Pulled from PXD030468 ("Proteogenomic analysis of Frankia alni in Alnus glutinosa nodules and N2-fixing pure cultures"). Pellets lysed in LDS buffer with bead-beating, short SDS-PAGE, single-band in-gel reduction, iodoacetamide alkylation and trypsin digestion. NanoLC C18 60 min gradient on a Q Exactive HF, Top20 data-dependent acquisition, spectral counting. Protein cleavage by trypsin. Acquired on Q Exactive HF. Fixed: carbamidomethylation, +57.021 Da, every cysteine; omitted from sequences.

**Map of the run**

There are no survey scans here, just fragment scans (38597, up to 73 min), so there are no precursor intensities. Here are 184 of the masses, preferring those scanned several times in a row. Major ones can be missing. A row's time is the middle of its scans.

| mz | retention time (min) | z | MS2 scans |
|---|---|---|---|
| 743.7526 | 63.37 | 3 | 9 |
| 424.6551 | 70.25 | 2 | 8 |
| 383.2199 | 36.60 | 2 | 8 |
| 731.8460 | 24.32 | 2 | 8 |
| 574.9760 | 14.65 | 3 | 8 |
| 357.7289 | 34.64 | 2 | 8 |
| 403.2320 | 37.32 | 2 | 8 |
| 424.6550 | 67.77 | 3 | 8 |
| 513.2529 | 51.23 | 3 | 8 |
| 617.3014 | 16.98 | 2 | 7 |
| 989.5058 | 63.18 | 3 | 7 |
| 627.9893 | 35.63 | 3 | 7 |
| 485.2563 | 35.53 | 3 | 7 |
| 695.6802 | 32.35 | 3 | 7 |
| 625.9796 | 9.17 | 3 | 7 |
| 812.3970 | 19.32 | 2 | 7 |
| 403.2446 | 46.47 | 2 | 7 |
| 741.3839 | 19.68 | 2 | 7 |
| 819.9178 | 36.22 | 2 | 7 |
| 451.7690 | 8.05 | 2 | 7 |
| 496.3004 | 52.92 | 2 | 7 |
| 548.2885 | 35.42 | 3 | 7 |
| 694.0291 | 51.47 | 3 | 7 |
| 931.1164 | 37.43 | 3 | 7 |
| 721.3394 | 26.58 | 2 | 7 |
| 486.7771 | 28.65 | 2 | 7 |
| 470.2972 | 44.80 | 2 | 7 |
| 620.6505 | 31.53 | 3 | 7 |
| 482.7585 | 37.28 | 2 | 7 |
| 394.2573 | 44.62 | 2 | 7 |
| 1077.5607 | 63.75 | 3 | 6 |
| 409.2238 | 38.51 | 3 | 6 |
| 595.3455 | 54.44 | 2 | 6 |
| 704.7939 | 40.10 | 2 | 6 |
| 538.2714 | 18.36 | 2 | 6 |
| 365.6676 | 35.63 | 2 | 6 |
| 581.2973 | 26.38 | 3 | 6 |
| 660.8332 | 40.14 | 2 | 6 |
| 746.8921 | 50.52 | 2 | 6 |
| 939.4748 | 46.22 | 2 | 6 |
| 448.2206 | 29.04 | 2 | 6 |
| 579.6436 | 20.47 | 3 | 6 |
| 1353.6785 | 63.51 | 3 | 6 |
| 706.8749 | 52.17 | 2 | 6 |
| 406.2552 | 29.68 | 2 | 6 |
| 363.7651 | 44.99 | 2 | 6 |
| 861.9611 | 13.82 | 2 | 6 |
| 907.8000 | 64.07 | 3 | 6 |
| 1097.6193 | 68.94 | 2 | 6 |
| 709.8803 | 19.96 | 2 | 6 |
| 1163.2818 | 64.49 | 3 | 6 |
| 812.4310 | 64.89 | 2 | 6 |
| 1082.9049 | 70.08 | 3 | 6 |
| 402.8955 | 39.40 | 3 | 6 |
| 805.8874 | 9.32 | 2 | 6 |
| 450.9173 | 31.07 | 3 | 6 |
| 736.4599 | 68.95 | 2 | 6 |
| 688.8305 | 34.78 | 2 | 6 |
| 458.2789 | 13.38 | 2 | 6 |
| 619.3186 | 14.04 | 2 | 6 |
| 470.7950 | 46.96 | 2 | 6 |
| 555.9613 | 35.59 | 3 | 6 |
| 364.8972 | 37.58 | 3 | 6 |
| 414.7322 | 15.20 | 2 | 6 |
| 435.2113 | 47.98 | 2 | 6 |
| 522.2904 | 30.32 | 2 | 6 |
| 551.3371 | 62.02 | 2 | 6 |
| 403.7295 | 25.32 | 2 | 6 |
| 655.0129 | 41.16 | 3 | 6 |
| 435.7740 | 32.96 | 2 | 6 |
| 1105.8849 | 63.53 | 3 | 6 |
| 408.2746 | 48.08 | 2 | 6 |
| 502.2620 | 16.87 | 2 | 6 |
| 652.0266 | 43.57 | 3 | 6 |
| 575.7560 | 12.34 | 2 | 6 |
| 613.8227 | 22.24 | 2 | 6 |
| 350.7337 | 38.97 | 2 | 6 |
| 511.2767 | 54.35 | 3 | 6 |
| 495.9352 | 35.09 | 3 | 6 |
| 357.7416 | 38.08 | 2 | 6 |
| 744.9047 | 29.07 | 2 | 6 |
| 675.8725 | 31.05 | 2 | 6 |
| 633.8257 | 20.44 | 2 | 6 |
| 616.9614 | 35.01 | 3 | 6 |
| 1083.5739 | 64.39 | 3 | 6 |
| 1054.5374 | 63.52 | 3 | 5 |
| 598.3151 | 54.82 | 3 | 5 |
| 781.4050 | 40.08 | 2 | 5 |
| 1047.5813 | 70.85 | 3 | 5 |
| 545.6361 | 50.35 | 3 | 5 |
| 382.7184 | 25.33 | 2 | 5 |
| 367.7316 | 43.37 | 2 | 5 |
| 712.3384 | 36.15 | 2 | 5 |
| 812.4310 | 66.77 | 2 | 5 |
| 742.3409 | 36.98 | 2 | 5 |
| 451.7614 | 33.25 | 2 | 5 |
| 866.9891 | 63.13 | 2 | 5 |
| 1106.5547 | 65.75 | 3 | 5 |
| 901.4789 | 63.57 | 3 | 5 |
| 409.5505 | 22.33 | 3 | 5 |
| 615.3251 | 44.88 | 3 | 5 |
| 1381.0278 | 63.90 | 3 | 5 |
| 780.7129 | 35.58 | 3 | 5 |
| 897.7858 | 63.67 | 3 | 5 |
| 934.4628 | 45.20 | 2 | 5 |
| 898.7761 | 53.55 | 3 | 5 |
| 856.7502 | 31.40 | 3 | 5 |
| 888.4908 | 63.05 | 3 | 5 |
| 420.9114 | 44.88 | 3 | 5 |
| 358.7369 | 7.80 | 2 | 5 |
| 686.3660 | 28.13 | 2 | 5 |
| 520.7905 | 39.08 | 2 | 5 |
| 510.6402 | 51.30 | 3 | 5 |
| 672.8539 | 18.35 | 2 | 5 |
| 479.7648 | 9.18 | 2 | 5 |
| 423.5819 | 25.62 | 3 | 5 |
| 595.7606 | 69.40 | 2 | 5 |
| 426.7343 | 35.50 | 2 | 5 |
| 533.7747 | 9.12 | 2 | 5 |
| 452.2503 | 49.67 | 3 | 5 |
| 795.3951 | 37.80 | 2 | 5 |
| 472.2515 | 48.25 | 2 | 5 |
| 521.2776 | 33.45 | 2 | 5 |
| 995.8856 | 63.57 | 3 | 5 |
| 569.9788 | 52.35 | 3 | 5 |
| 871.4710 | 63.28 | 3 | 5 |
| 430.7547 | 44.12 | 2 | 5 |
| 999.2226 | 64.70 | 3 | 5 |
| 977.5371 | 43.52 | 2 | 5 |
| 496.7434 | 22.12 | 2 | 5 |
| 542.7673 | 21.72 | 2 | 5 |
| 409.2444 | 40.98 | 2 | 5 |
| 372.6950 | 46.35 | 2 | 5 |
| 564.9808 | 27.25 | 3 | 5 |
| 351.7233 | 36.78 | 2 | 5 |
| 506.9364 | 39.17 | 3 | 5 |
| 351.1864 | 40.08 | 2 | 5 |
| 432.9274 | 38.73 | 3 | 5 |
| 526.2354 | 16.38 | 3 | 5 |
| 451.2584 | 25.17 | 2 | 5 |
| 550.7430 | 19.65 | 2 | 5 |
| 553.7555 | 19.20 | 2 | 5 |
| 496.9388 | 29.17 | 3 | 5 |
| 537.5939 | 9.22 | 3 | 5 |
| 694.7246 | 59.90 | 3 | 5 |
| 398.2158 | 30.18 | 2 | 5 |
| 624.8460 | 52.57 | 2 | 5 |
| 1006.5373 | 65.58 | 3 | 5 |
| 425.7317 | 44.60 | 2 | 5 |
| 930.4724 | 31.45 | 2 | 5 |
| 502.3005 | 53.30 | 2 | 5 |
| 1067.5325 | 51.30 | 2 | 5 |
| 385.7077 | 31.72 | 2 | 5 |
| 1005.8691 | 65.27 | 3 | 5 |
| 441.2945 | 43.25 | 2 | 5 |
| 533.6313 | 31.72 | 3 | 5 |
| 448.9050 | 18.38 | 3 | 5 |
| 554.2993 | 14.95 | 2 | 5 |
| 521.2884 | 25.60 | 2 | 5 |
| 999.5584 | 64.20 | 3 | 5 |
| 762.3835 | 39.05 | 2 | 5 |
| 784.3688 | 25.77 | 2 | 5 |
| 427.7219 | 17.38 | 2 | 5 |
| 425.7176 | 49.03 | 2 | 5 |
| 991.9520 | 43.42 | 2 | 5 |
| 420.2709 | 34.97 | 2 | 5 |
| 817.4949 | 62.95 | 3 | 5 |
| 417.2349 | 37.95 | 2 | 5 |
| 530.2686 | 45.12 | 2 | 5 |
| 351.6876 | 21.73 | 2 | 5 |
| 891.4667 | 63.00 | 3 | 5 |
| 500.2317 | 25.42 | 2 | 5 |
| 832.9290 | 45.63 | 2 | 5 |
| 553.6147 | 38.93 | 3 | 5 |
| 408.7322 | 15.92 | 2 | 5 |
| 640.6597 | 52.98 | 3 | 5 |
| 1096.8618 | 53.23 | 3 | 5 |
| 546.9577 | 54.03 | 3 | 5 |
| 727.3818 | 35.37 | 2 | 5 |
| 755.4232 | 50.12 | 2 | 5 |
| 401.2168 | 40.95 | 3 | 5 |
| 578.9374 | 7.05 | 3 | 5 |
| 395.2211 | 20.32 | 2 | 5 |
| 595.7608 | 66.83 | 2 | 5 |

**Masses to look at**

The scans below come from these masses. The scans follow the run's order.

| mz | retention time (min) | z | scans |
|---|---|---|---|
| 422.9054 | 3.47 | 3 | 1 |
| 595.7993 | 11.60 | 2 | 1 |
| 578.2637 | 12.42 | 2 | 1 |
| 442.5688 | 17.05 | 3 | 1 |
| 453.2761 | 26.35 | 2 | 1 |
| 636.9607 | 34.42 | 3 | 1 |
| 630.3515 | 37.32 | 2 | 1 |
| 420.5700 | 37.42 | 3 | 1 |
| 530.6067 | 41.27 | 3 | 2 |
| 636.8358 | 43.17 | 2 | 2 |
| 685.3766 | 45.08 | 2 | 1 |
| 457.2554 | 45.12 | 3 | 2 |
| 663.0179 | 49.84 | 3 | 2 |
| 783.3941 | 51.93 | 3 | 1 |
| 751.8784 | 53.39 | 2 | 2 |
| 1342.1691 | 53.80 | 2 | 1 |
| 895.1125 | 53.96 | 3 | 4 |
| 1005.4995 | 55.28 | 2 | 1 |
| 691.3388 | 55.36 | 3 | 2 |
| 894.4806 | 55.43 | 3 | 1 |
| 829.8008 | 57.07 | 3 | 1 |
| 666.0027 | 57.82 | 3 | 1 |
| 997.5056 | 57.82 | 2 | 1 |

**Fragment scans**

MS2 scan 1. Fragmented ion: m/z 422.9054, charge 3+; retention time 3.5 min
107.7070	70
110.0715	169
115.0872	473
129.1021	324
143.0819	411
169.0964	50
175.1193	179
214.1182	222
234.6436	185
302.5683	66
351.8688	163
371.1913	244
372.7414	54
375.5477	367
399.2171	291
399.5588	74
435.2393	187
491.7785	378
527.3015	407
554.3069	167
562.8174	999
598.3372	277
Ions assigned: -
Plausible peptides: unidentified

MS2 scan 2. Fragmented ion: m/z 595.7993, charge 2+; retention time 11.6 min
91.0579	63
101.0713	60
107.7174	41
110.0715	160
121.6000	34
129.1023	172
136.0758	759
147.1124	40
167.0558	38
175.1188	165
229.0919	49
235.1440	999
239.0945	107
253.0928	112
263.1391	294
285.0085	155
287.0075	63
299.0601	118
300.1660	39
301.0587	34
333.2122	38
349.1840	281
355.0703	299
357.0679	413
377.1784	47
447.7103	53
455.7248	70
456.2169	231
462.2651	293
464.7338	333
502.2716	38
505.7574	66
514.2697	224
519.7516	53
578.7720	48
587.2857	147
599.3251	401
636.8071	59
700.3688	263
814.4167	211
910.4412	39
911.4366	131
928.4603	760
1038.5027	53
Ions assigned: 175.1188 y1; 349.1840 y3; 462.2651 y4; 599.3251 y5; 300.1660 y5(2+); 700.3688 y6; 814.4167 y7; 928.4603 y8; 464.7338 y8(2+); 514.2697 y9(2+); 263.1391 b2; 377.1784 b3; 910.4412 y8-H2O; 455.7248 y8-H2O(2+); 505.7574 y9-NH3(2+); 911.4366 b8-H2O; 456.2169 b8-H2O(2+); 235.1440 a2; 587.2857 parent-NH3(2+); 229.0919 NN internal; 110.0715 Imm-H; 136.0758 Imm-Y
Plausible peptides:
1. YVNNTHLSSR, probability 0.99

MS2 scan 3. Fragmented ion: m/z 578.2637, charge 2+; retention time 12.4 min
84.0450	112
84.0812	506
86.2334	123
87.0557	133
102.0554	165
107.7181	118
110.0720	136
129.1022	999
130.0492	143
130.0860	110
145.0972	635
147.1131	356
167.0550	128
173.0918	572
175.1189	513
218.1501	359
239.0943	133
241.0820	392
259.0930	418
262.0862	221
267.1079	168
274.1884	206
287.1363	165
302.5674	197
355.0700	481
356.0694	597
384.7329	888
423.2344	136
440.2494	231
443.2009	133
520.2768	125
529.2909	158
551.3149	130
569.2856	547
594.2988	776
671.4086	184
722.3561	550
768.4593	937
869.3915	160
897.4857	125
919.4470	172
Ions assigned: 175.1189 y1; 423.2344 y3; 594.2988 y5; 722.3561 y6; 869.3915 y7; 173.0918 b2; 287.1363 b3; 145.0972 a2; 84.0450 Imm-Q-NH3; 87.0557 Imm-N
Plausible peptides:
1. TANM[Oxidation]QGNTFR, probability 0.99

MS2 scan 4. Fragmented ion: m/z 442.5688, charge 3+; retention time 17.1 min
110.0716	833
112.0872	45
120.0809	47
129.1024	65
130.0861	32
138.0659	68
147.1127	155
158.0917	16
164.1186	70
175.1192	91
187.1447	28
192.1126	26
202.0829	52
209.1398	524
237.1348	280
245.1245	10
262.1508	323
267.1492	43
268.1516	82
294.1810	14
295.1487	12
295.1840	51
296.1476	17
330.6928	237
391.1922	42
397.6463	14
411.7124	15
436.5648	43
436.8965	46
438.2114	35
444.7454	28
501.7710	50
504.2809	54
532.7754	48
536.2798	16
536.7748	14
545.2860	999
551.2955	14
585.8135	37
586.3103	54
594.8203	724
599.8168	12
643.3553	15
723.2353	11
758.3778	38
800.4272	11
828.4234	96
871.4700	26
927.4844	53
Ions assigned: 175.1192 y1; 262.1508 y2; 391.1922 y3; 504.2809 y4; 330.6928 y5(2+); 444.7454 y7(2+); 501.7710 y8(2+); 545.2860 y9(2+); 594.8203 y10(2+); 237.1348 b2; 438.2114 b4; 551.2955 b5; 411.7124 b7(2+); 532.7754 b9(2+); 158.0917 y1-NH3; 245.1245 y2-NH3; 643.3553 y5-NH3; 758.3778 y6-NH3; 871.4700 y7-NH3; 536.2798 y9-H2O(2+); 536.7748 y9-NH3(2+); 585.8135 y10-H2O(2+); 586.3103 y10-NH3(2+); 267.1492 b5-H2O(2+); 209.1398 a2; 436.5648 parent-H2O(3+); 436.8965 parent-NH3(3+); 202.0829 SN internal; 110.0716 Imm-H; 112.0872 Imm-R-NH3
Plausible peptides:
1. HVSNLDRLESR, probability 0.99

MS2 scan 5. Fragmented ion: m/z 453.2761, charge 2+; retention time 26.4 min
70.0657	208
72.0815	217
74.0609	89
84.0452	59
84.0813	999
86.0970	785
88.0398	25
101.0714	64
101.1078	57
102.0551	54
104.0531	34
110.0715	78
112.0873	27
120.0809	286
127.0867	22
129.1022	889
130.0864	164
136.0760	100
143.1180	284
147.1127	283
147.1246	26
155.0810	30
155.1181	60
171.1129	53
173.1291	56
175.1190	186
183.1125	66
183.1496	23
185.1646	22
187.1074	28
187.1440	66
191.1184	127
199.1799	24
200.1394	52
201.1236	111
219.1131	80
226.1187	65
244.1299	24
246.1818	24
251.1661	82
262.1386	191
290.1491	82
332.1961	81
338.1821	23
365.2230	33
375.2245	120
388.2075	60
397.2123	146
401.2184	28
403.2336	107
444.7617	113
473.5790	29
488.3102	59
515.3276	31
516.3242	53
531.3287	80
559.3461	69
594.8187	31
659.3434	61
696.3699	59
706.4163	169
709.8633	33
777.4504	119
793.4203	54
Ions assigned: 147.1127 y1; 262.1386 y2; 375.2245 y3; 488.3102 y4; 559.3461 y5; 706.4163 y6; 777.4504 y7; 200.1394 b2; 531.3287 b5; 129.1022 y1-H2O; 130.0864 y1-NH3; 244.1299 y2-H2O; 183.1125 b2-NH3; 401.2184 b4-NH3; 101.1078 a1; 444.7617 parent-NH3(2+); 290.1491 AFA internal; 332.1961 FAL internal; 403.2336 AFAL internal; 84.0813 Imm-K-NH3; 86.0970 Imm-L/I; 88.0398 Imm-D; 120.0809 Imm-F
Plausible peptides:
1. KAFALLDK, probability 0.55
2. KFAALLDK, probability 0.20
3. other, probability 0.25

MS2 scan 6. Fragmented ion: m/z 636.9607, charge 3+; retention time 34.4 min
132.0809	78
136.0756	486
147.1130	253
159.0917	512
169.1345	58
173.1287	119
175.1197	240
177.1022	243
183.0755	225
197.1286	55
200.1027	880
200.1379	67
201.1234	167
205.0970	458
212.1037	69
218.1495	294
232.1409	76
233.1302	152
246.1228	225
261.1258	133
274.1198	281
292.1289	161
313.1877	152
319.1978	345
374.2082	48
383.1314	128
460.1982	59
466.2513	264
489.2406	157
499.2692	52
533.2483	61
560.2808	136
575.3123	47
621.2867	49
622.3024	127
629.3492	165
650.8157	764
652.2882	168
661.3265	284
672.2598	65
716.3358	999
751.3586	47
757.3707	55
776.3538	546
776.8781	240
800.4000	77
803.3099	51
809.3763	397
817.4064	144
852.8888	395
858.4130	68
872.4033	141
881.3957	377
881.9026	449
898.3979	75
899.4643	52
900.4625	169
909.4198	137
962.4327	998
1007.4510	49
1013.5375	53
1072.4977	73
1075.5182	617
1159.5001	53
Ions assigned: 147.1130 y1; 218.1495 y2; 319.1978 y3; 622.3024 y12(2+); 650.8157 y13(2+); 716.3358 y14(2+); 809.3763 y15(2+); 852.8888 y16(2+); 881.3957 y17(2+); 205.0970 b2; 292.1289 b3; 200.1379 y2-H2O; 201.1234 y2-NH3; 872.4033 y17-H2O(2+); 274.1198 b3-H2O; 460.1982 b4-H2O; 177.1022 a2; 212.1037 NP internal; 159.0917 Imm-W; 881.9026 y17(2+)+i
Plausible peptides:
1. FGSWMGGDRDGNPNVTAK, probability 0.99

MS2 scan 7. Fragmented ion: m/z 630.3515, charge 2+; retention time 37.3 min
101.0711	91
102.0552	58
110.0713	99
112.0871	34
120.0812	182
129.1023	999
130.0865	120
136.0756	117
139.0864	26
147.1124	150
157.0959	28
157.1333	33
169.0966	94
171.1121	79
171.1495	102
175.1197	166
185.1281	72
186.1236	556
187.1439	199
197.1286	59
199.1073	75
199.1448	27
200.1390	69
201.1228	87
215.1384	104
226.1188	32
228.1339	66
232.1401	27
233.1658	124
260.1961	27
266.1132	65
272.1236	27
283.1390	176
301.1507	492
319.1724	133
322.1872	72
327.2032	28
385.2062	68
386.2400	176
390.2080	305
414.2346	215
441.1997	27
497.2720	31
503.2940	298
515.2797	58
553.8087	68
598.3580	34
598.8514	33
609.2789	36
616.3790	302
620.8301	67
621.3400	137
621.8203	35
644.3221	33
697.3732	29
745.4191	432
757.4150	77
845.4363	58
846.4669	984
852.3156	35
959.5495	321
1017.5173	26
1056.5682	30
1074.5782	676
Ions assigned: 175.1197 y1; 232.1401 y2; 319.1724 y3; 390.2080 y4; 503.2940 y5; 616.3790 y6; 745.4191 y7; 846.4669 y8; 959.5495 y9; 1074.5782 y10; 186.1236 b2; 301.1507 b3; 414.2346 b4; 515.2797 b5; 644.3221 b6; 757.4150 b7; 1056.5682 y10-H2O; 169.0966 b2-NH3; 283.1390 b3-H2O; 497.2720 b5-H2O; 386.2400 a4; 621.3400 parent-H2O(2+); 157.1333 IA-CO internal; 185.1281 IA internal; 187.1439 IT-CO internal; 197.1286 IT-H2O internal; 215.1384 IT internal; 102.0552 Imm-E; 112.0871 Imm-R-NH3
Plausible peptides:
1. GKDITEIIASGR, probability 0.99

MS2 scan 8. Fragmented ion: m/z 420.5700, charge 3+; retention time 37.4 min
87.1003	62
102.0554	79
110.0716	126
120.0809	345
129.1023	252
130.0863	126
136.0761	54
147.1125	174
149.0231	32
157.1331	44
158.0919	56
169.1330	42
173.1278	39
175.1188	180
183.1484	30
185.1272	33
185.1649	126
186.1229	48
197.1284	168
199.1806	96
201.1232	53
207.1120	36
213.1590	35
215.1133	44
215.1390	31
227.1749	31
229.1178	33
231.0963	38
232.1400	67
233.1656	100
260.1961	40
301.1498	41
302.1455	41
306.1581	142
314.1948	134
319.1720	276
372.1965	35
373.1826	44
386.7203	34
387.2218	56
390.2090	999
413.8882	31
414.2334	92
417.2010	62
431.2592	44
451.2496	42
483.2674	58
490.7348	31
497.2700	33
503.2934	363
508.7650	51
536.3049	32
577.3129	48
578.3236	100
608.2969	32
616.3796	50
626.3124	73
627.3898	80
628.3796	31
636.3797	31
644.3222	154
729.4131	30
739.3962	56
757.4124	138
Same neutral mass as scan 7, at another charge and at about the same time. The peaks in common include scan 7's b6, b7, y1, y2, y3, y4, y5 and y6.
Ions assigned: 175.1188 y1; 232.1400 y2; 319.1720 y3; 390.2090 y4; 503.2934 y5; 616.3796 y6; 186.1229 b2; 301.1498 b3; 414.2334 b4; 644.3222 b6; 757.4124 b7; 158.0919 y1-NH3; 215.1133 y2-NH3; 302.1455 y3-NH3; 372.1965 y4-H2O; 373.1826 y4-NH3; 497.2700 b5-H2O; 626.3124 b6-H2O; 739.3962 b7-H2O; 729.4131 a7; 157.1331 IA-CO internal; 185.1272 IA internal; 197.1284 IT-H2O internal; 199.1806 II-CO internal; 201.1232 DI-CO internal; 215.1390 IT internal; 227.1749 II internal; 229.1178 DI internal; 231.0963 TE internal; 102.0554 Imm-E
Plausible peptides:
1. GKDITEIIASGR, probability 0.99

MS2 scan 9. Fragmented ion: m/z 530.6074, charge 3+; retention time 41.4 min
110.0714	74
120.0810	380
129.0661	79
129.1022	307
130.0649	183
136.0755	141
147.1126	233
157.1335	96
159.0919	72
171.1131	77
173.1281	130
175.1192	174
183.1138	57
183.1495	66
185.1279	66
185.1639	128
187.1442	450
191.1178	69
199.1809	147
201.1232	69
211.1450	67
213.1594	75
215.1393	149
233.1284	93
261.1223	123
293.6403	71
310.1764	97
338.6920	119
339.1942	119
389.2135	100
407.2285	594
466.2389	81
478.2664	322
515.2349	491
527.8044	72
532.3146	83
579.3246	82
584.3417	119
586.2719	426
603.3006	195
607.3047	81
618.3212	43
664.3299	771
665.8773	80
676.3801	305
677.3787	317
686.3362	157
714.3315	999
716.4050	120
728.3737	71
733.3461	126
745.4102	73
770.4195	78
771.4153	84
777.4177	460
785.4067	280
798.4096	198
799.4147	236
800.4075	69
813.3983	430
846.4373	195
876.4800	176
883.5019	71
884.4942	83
Ions assigned: 147.1126 y1; 310.1764 y2; 407.2285 y3; 478.2664 y4; 607.3047 y5; 664.3299 y6; 777.4177 y7; 389.2135 y7(2+); 876.4800 y8; 515.2349 b4; 586.2719 b5; 293.6403 b5(2+); 714.3315 b6; 813.3983 b7; 129.1022 y1-H2O; 686.3362 a6; 785.4067 a7; 171.1131 LG internal; 185.1639 VL-CO internal; 213.1594 VL internal; 233.1284 PY-CO internal; 261.1223 PY internal; 136.0755 Imm-Y; 159.0919 Imm-W
Plausible peptides:
1. RGWDAQVLGEAPYK, probability 0.99

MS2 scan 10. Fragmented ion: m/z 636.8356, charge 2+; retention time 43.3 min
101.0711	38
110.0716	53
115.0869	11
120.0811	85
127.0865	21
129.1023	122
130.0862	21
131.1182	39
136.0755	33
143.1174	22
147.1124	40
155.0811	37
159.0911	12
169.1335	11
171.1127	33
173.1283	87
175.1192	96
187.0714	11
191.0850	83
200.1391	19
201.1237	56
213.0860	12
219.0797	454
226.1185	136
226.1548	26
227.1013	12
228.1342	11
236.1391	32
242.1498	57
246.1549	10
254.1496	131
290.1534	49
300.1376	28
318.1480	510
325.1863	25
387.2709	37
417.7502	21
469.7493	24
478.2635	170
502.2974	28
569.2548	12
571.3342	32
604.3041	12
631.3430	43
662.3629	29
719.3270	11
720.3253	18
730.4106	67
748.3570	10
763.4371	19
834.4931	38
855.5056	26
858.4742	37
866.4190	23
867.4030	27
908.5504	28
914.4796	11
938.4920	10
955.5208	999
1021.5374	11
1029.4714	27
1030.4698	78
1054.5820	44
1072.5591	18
Ions assigned: 175.1192 y1; 387.2709 y3; 502.2974 y4; 631.3430 y5; 730.4106 y6; 858.4742 y7; 955.5208 y8; 478.2635 y8(2+); 1054.5820 y9; 219.0797 b2; 318.1480 b3; 938.4920 y8-NH3; 469.7493 y8-NH3(2+); 155.0811 b2-CH4SO; 254.1496 b3-CH4SO; 300.1376 b3-H2O; 191.0850 a2; 290.1534 a3; 143.1174 AV-CO internal; 171.1127 AV internal; 200.1391 QV-CO internal; 226.1185 PQ internal; 228.1342 QV internal; 325.1863 VPQ internal; 569.2548 PQVED internal; 101.0711 Imm-Q
Plausible peptides:
1. M[Oxidation]AVPQVEDIVR, probability 0.99

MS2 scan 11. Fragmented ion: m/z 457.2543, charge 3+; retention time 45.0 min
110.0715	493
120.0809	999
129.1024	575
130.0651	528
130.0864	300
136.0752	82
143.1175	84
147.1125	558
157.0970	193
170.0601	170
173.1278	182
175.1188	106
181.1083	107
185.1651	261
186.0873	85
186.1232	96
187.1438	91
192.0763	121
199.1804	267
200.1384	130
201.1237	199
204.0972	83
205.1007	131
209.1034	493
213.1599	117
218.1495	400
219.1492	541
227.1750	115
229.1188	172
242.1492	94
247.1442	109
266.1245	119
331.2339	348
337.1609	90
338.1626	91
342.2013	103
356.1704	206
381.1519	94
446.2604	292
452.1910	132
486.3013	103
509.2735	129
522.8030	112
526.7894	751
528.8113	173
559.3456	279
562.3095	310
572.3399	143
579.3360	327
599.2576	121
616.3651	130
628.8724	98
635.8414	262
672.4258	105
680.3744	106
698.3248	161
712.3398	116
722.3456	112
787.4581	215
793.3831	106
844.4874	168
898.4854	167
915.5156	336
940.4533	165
Ions assigned: 147.1125 y1; 218.1495 y2; 331.2339 y3; 446.2604 y4; 559.3456 y5; 672.4258 y6; 787.4581 y7; 915.5156 y8; 526.7894 y9(2+); 562.3095 y10(2+); 635.8414 y11(2+); 247.1442 b2; 698.3248 b6; 129.1024 y1-H2O; 130.0864 y1-NH3; 200.1384 y2-H2O; 201.1237 y2-NH3; 898.4854 y8-NH3; 219.1492 a2; 181.1083 AH-CO internal; 199.1804 IL-CO internal; 209.1034 AH internal; 227.1750 IL internal; 229.1188 DI internal; 266.1245 HQ internal; 337.1609 AHQ internal; 342.2013 DIL internal; 356.1704 FAH internal; 381.1519 HQD internal; 452.1910 AHQD internal; 110.0715 Imm-H; 120.0809 Imm-F
Plausible peptides:
1. VFAHQDILDLAK, probability 0.99

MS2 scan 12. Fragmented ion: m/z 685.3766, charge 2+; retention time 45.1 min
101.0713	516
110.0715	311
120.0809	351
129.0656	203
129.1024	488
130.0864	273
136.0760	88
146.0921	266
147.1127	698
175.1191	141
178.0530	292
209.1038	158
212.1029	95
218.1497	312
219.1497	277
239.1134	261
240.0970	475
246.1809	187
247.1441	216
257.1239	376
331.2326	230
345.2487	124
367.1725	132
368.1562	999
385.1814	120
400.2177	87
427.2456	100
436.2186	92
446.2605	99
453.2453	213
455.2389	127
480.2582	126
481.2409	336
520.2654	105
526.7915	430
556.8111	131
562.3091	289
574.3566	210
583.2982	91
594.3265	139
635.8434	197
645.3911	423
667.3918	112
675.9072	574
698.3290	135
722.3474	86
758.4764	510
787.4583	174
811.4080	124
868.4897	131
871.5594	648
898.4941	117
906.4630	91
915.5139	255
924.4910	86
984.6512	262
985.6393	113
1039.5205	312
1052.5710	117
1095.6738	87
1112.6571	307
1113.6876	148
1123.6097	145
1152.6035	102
The same neutral mass as scan 11, at another charge and at about the same time. Recurring here: that scan's y2, y3, y4, y7, y8, y9(2+), y10(2+) and y11(2+).
Ions assigned: 147.1127 y1; 218.1497 y2; 331.2326 y3; 446.2605 y4; 787.4583 y7; 915.5139 y8; 1052.5710 y9; 526.7915 y9(2+); 1123.6097 y10; 562.3091 y10(2+); 635.8434 y11(2+); 247.1441 b2; 455.2389 b4; 583.2982 b5; 698.3290 b6; 811.4080 b7; 924.4910 b8; 1039.5205 b9; 520.2654 b9(2+); 1152.6035 b10; 129.1024 y1-H2O; 130.0864 y1-NH3; 898.4941 y8-NH3; 219.1497 a2; 427.2456 a4; 101.0713 Imm-Q; 110.0715 Imm-H; 120.0809 Imm-F
Plausible peptides:
1. VFAHQDILDLAK, probability 0.99
Probable co-eluting peptide: QQQILLATQVVK (2+), giving 246.1809 y2; 257.1239 b2; 345.2487 y3; 385.1814 b3; 574.3566 y5; 645.3911 y6; 758.4764 y7; 871.5594 y8; 984.6512 y9

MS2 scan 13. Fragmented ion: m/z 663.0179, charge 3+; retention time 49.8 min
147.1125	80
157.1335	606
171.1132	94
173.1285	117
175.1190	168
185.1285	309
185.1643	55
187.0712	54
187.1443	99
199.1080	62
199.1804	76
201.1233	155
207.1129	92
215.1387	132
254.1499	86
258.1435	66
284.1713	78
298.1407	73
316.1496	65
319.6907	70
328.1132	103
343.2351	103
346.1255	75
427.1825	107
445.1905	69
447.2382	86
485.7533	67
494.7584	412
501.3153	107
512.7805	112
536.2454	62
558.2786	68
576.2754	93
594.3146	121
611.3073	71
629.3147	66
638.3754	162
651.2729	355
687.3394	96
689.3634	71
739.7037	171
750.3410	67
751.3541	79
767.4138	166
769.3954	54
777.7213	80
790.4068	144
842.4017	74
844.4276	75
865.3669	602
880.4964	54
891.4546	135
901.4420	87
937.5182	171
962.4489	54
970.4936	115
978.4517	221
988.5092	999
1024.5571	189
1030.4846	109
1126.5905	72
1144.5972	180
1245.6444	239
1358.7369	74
Ions assigned: -
Plausible peptides: no peptide assigned

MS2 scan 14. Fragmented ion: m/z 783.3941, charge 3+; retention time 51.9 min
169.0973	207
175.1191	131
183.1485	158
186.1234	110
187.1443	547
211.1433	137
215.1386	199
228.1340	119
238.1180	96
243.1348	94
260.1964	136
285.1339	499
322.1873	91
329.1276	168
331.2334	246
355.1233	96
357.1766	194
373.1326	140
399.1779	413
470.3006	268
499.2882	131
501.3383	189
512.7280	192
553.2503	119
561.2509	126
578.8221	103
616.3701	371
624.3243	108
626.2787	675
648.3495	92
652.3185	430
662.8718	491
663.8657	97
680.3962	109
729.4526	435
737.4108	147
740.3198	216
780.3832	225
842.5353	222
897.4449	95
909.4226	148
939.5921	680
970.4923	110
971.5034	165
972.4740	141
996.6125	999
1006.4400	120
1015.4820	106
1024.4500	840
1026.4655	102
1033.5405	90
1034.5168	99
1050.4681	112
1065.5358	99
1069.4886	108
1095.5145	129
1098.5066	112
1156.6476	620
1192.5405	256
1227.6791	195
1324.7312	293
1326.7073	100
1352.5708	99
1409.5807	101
Ions assigned: 260.1964 y2; 331.2334 y3; 501.3383 y5; 616.3701 y6; 729.4526 y7; 842.5353 y8; 939.5921 y9; 470.3006 y9(2+); 996.6125 y10; 1156.6476 y11; 578.8221 y11(2+); 1227.6791 y12; 1324.7312 y13; 662.8718 y13(2+); 285.1339 b2; 399.1779 b3; 553.2503 b5; 652.3185 b6; 780.3832 b7; 909.4226 b8; 1024.4500 b9; 512.7280 b9(2+); 561.2509 b10(2+); 1192.5405 b11; 1352.5708 b12; 1409.5807 b13; 1006.4400 b9-H2O; 624.3243 a6; 169.0973 PA internal; 183.1485 PL-CO internal; 211.1433 PL internal; 228.1340 VQ internal; 329.1276 PAC internal; 357.1766 VQE internal; 626.2787 PGVQED internal
Plausible peptides:
1. FHNPGVQEDPACGPLLDAVAIK, probability 0.99

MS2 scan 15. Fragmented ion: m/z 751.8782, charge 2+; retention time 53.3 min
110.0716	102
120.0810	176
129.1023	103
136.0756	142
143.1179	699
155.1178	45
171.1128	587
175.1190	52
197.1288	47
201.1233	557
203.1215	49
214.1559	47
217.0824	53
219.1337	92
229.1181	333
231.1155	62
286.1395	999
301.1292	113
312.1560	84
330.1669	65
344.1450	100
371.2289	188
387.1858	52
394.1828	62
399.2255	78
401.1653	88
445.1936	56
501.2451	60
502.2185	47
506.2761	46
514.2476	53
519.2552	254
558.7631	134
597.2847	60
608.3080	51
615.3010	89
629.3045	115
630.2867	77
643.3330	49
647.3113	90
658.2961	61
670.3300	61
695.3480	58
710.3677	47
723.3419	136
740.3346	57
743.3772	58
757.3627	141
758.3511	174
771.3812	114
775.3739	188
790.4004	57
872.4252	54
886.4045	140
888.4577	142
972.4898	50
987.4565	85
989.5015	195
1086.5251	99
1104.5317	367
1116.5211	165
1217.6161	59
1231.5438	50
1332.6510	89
Ions assigned: 219.1337 y2; 519.2552 y4; 647.3113 y5; 775.3739 y6; 888.4577 y7; 989.5015 y8; 1104.5317 y9; 1217.6161 y10; 1332.6510 y11; 171.1128 b2; 286.1395 b3; 399.2255 b4; 514.2476 b5; 615.3010 b6; 201.1233 y2-H2O; 501.2451 y4-H2O; 629.3045 y5-H2O; 630.2867 y5-NH3; 757.3627 y6-H2O; 758.3511 y6-NH3; 1086.5251 y9-H2O; 597.2847 b6-H2O; 710.3677 b7-H2O; 143.1179 a2; 371.2289 a4; 217.0824 DT internal; 229.1181 LD internal; 301.1292 HY internal; 312.1560 IDT-H2O internal; 330.1669 IDT internal; 344.1450 DID internal; 394.1828 QQH internal; 445.1936 DIDT internal; 110.0716 Imm-H; 136.0756 Imm-Y
Plausible peptides:
1. GLDIDTIQQHYTV, probability 0.99

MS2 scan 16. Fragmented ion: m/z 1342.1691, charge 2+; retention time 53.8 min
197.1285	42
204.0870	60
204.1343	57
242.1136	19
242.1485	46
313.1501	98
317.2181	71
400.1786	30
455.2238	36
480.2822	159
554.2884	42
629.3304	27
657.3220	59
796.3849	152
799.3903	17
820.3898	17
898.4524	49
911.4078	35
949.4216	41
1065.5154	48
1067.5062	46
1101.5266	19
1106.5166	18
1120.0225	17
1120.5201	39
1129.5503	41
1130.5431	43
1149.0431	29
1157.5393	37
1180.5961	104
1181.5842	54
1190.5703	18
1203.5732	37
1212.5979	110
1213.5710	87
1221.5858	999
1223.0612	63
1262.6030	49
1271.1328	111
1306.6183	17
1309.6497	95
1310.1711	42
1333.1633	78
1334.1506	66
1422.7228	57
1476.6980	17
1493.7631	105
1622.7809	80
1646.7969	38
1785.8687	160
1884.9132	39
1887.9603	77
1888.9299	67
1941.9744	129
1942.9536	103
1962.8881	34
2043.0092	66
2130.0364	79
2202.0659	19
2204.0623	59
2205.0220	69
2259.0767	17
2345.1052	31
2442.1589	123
Ions assigned: 204.1343 y2; 317.2181 y3; 480.2822 y4; 796.3849 y8; 911.4078 y9; 1067.5062 y10; 1180.5961 y11; 1309.6497 y12; 1422.7228 y13; 1493.7631 y14; 1622.7809 y15; 1785.8687 y16; 1884.9132 y17; 1941.9744 y18; 2043.0092 y19; 2130.0364 y20; 1065.5154 y20(2+); 1129.5503 y22(2+); 2345.1052 y23; 2442.1589 y24; 1221.5858 y24(2+); 1271.1328 y25(2+); 242.1485 b3; 554.2884 b7; 799.3903 b10; 898.4524 b11; 1190.5703 b13; 1887.9603 b19; 2204.0623 b23; 1212.5979 y24-H2O(2+); 1262.6030 y25-NH3(2+); 1333.1633 parent-H2O(2+); 197.1285 VP internal; 242.1136 PSG internal; 313.1501 PSGA internal
Plausible peptides:
1. AAVPSGASTGVYEALELRDGGSDYLGK, probability 0.99

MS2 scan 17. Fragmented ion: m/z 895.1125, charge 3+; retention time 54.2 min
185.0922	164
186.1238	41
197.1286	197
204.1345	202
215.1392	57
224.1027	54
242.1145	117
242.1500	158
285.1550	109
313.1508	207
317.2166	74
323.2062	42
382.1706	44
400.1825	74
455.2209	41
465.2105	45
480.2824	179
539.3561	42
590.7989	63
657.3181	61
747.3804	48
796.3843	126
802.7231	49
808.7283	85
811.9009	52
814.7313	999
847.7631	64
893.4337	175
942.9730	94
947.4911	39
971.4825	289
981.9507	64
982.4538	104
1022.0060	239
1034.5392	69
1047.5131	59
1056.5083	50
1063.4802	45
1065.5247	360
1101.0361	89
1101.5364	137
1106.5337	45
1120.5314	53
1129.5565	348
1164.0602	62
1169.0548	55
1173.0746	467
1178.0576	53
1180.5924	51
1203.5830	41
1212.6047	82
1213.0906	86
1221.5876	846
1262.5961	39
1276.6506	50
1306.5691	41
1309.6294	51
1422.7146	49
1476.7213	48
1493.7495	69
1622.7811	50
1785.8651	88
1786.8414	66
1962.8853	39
The same neutral mass as scan 16, in a different charge state and at about the same time. Recurring here: that scan's y12, y13, y14, y15, y16, y20(2+), y22(2+) and y24(2+).
Ions assigned: 204.1345 y2; 317.2166 y3; 480.2824 y4; 796.3843 y8; 1180.5924 y11; 590.7989 y11(2+); 1309.6294 y12; 1422.7146 y13; 1493.7495 y14; 747.3804 y14(2+); 1622.7811 y15; 811.9009 y15(2+); 1785.8651 y16; 893.4337 y16(2+); 942.9730 y17(2+); 971.4825 y18(2+); 1022.0060 y19(2+); 1065.5247 y20(2+); 1101.0361 y21(2+); 1129.5565 y22(2+); 1173.0746 y23(2+); 1221.5876 y24(2+); 814.7313 y24(3+); 242.1500 b3; 186.1238 y2-H2O; 1476.7213 y14-NH3; 1056.5083 y20-H2O(2+); 1120.5314 y22-H2O(2+); 1164.0602 y23-H2O(2+); 1212.6047 y24-H2O(2+); 1213.0906 y24-NH3(2+); 1262.5961 y25-NH3(2+); 185.0922 PS internal; 197.1286 VP internal; 224.1027 PSG-H2O internal; 242.1145 PSG internal; 313.1508 PSGA internal; 400.1825 PSGAS internal; 1101.5364 y21(2+)+i
Plausible peptides:
1. AAVPSGASTGVYEALELRDGGSDYLGK, probability 0.99

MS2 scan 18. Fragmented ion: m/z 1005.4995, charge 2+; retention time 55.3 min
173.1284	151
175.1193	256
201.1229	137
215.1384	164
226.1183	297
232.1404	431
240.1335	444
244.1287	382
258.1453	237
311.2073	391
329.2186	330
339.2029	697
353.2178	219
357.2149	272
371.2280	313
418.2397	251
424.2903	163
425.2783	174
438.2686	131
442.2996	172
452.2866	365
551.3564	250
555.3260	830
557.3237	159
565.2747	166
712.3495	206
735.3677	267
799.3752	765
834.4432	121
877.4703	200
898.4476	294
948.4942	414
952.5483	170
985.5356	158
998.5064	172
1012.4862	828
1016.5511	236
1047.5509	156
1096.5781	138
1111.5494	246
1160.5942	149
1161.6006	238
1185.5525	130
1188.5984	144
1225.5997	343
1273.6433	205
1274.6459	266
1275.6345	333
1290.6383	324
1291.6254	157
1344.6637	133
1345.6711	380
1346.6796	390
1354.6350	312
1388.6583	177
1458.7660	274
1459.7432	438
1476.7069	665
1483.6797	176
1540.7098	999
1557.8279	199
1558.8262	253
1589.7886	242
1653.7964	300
Ions assigned: 175.1193 y1; 232.1404 y2; 418.2397 y4; 565.2747 y5; 712.3495 y6; 799.3752 y7; 898.4476 y8; 1012.4862 y9; 1111.5494 y10; 1225.5997 y11; 1354.6350 y12; 258.1453 b3; 371.2280 b4; 998.5064 b10; 834.4432 y8-CH4SO; 948.4942 y9-CH4SO; 1047.5509 y10-CH4SO; 1161.6006 y11-CH4SO; 1290.6383 y12-CH4SO; 240.1335 b3-H2O; 353.2178 b4-H2O; 226.1183 SVG-H2O internal; 244.1287 SVG internal
Plausible peptides:
1. VASILGDENVNVSFM[Oxidation]SVGR, probability 0.99

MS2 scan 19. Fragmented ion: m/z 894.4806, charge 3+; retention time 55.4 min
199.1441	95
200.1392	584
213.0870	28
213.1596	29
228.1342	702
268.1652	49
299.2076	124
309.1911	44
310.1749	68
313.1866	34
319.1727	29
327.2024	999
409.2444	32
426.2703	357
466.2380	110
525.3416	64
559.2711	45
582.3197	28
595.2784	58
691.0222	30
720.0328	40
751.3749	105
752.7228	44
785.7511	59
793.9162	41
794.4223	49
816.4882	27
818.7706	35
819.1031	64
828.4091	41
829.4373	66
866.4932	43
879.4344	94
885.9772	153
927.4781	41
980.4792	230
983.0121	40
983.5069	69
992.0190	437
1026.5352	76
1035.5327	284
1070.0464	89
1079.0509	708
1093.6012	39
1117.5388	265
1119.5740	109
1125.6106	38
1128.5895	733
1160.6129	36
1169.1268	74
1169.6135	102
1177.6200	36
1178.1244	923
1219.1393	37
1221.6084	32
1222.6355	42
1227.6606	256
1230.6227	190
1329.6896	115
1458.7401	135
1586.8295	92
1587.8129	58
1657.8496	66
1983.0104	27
Ions assigned: 319.1727 y3; 466.2380 y4; 595.2784 y5; 751.3749 y7; 879.4344 y8; 980.4792 y9; 1117.5388 y10; 559.2711 y10(2+); 1230.6227 y11; 1329.6896 y12; 1458.7401 y13; 1586.8295 y14; 793.9162 y14(2+); 1657.8496 y15; 829.4373 y15(2+); 885.9772 y16(2+); 1983.0104 y18; 992.0190 y18(2+); 1035.5327 y19(2+); 1079.0509 y20(2+); 1128.5895 y21(2+); 1178.1244 y22(2+); 785.7511 y22(3+); 1227.6606 y23(2+); 818.7706 y23(3+); 228.1342 b2; 327.2024 b3; 426.2703 b4; 525.3416 b5; 983.0121 y18-H2O(2+); 983.5069 y18-NH3(2+); 1026.5352 y19-H2O(2+); 1070.0464 y20-H2O(2+); 1119.5740 y21-H2O(2+); 1169.1268 y22-H2O(2+); 1169.6135 y22-NH3(2+); 1219.1393 y23-NH3(2+); 309.1911 b3-H2O; 310.1749 b3-NH3; 409.2444 b4-NH3; 200.1392 a2; 299.2076 a3; 199.1441 VV internal; 213.0870 PD internal; 213.1596 LV internal; 794.4223 y14(2+)+i; 819.1031 y23(3+)+i
Plausible peptides:
1. NLVVVSSPDLAKEVLHTQGVEFGSR, probability 0.99

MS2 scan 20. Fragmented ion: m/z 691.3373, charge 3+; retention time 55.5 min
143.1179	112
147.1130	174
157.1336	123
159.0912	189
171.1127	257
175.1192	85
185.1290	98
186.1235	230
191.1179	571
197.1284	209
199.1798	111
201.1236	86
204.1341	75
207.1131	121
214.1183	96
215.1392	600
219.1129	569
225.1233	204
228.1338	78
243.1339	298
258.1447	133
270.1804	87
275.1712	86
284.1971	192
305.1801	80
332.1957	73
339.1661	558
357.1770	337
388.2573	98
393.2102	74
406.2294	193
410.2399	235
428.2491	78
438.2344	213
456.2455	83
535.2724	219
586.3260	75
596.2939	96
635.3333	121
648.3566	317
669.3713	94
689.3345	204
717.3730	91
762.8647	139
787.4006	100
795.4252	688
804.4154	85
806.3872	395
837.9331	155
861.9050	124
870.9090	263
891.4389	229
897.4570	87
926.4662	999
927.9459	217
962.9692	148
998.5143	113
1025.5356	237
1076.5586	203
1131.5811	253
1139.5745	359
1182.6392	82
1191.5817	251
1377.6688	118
Ions assigned: -
Plausible peptides: no peptide assigned

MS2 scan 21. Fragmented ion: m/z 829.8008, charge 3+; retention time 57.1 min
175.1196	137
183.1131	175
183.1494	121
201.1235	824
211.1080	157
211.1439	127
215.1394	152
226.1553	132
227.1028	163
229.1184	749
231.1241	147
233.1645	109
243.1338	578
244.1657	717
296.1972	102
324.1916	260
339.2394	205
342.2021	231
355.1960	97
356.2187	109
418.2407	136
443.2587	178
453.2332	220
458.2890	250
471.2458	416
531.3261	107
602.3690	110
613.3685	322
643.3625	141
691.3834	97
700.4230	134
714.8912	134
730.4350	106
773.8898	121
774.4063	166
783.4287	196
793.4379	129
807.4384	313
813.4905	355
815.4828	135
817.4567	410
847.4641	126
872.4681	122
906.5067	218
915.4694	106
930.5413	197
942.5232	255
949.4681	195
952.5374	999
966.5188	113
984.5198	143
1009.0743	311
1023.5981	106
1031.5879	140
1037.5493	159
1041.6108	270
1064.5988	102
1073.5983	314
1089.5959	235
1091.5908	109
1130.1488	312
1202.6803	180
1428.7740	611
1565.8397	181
Ions assigned: 244.1657 y2; 443.2587 y4; 613.3685 y6; 813.4905 y8; 942.5232 y9; 1089.5959 y10; 1202.6803 y11; 1428.7740 y13; 714.8912 y13(2+); 1565.8397 y14; 783.4287 y14(2+); 847.4641 y15(2+); 952.5374 y17(2+); 1009.0743 y18(2+); 1073.5983 y19(2+); 1130.1488 y20(2+); 229.1184 b2; 342.2021 b3; 471.2458 b4; 643.3625 b11(2+); 966.5188 b17(2+); 226.1553 y2-H2O; 355.1960 y3-NH3; 774.4063 y14-H2O(2+); 1064.5988 y19-H2O(2+); 211.1080 b2-H2O; 324.1916 b3-H2O; 453.2332 b4-H2O; 1041.6108 b9-H2O; 691.3834 b12-NH3(2+); 872.4681 b15-H2O(2+); 201.1235 a2; 183.1494 LP-CO internal; 211.1439 LP internal; 215.1394 IE-CO internal; 227.1028 PE internal; 243.1338 IE internal; 339.2394 PIK internal; 356.2187 IEL internal
Plausible peptides:
1. EVIELPIKHPELFESLGIAQPK, probability 0.99

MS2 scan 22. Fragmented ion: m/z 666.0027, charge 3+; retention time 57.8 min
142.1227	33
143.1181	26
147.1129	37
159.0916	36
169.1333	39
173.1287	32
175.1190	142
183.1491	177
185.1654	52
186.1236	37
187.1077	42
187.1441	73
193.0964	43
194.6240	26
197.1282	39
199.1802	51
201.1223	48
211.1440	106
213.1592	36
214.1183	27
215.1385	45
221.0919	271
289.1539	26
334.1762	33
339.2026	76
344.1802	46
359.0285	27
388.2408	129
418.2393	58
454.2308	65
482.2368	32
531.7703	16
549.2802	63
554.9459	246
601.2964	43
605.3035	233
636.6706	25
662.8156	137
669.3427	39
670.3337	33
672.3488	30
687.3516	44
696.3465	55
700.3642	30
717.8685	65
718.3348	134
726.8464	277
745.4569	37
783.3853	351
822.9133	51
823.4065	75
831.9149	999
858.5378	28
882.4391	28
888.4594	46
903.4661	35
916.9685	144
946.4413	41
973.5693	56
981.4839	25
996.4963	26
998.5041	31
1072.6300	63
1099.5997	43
Ions assigned: 175.1190 y1; 418.2393 y4; 549.2802 y5; 696.3465 y6; 783.3853 y7; 882.4391 y8; 996.4963 y9; 981.4839 b10-H2O; 143.1181 a2
Plausible peptides:
1. VASILGDEN[Deamidated]VNVSFMSVGR picked at isotope +1, probability 0.45
2. VASILGDENVNVSFMSVGR picked at isotope +2, probability 0.30
3. VASILGDENVN[Deamidated]VSFMSVGR picked at isotope +1, probability 0.15

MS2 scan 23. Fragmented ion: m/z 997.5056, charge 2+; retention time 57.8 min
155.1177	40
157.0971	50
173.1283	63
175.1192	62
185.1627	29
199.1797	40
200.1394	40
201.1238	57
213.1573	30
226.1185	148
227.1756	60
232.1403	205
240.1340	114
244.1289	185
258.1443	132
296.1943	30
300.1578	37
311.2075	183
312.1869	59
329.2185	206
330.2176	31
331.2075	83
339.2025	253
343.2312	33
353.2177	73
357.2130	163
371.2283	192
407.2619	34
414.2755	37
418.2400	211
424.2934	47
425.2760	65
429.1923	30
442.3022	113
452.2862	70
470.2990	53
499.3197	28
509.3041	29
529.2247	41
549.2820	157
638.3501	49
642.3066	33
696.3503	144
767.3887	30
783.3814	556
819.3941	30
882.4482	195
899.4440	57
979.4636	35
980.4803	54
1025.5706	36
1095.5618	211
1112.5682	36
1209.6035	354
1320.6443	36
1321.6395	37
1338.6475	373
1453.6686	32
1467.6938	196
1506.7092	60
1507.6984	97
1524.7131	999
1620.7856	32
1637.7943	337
Against scan 18, this peptide measures about 15.99 Da lighter. Recurring here: that scan's b3, b4, y1, y2 and y4. Shifted by that mass: that scan's y5 to 549.2820, y6 to 696.3503, y7 to 783.3814, y8 to 882.4482, y10 to 1095.5618.
Ions assigned: 175.1192 y1; 232.1403 y2; 331.2075 y3; 418.2400 y4; 549.2820 y5; 696.3503 y6; 783.3814 y7; 882.4482 y8; 1095.5618 y10; 1209.6035 y11; 1338.6475 y12; 1453.6686 y13; 258.1443 b3; 371.2283 b4; 899.4440 b9; 1112.5682 b11; 979.4636 y9-NH3; 1320.6443 y12-H2O; 240.1340 b3-H2O; 353.2177 b4-H2O; 638.3501 b7-H2O; 767.3887 b8-H2O; 343.2312 a4; 157.0971 VG internal; 173.1283 SI-CO internal; 199.1797 IL-CO internal; 201.1238 SI internal; 226.1185 SVG-H2O internal; 227.1756 IL internal; 244.1289 SVG internal; 1321.6395 y12-H2O+i
Plausible peptides:
1. VASILGDENVNVSFMSVGR, probability 0.99

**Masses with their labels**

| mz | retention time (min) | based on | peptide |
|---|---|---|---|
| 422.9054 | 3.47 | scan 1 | unknown |
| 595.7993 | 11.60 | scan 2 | YVNNTHLSSR |
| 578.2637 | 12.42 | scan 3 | TANM[Oxidation]QGNTFR |
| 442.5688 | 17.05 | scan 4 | HVSNLDRLESR |
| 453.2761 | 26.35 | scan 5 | KAFALLDK (uncertain) |
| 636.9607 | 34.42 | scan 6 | FGSWMGGDRDGNPNVTAK |
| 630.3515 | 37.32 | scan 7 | GKDITEIIASGR |
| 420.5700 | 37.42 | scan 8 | GKDITEIIASGR |
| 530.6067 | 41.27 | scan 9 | RGWDAQVLGEAPYK |
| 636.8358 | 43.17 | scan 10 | M[Oxidation]AVPQVEDIVR |
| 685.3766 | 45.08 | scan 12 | VFAHQDILDLAK |
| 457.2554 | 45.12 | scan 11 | VFAHQDILDLAK |
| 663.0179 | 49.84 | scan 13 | unknown |
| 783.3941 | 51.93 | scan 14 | FHNPGVQEDPACGPLLDAVAIK |
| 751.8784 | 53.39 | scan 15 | GLDIDTIQQHYTV |
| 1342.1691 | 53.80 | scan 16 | AAVPSGASTGVYEALELRDGGSDYLGK |
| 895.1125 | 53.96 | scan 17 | AAVPSGASTGVYEALELRDGGSDYLGK |
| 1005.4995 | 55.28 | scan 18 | VASILGDENVNVSFM[Oxidation]SVGR |
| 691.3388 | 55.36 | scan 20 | unknown |
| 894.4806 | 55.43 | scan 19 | NLVVVSSPDLAKEVLHTQGVEFGSR |
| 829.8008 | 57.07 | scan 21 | EVIELPIKHPELFESLGIAQPK |
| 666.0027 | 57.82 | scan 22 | VASILGDEN[Deamidated]VNVSFMSVGR picked at isotope +1 (uncertain) |
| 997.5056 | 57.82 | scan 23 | VASILGDENVNVSFMSVGR |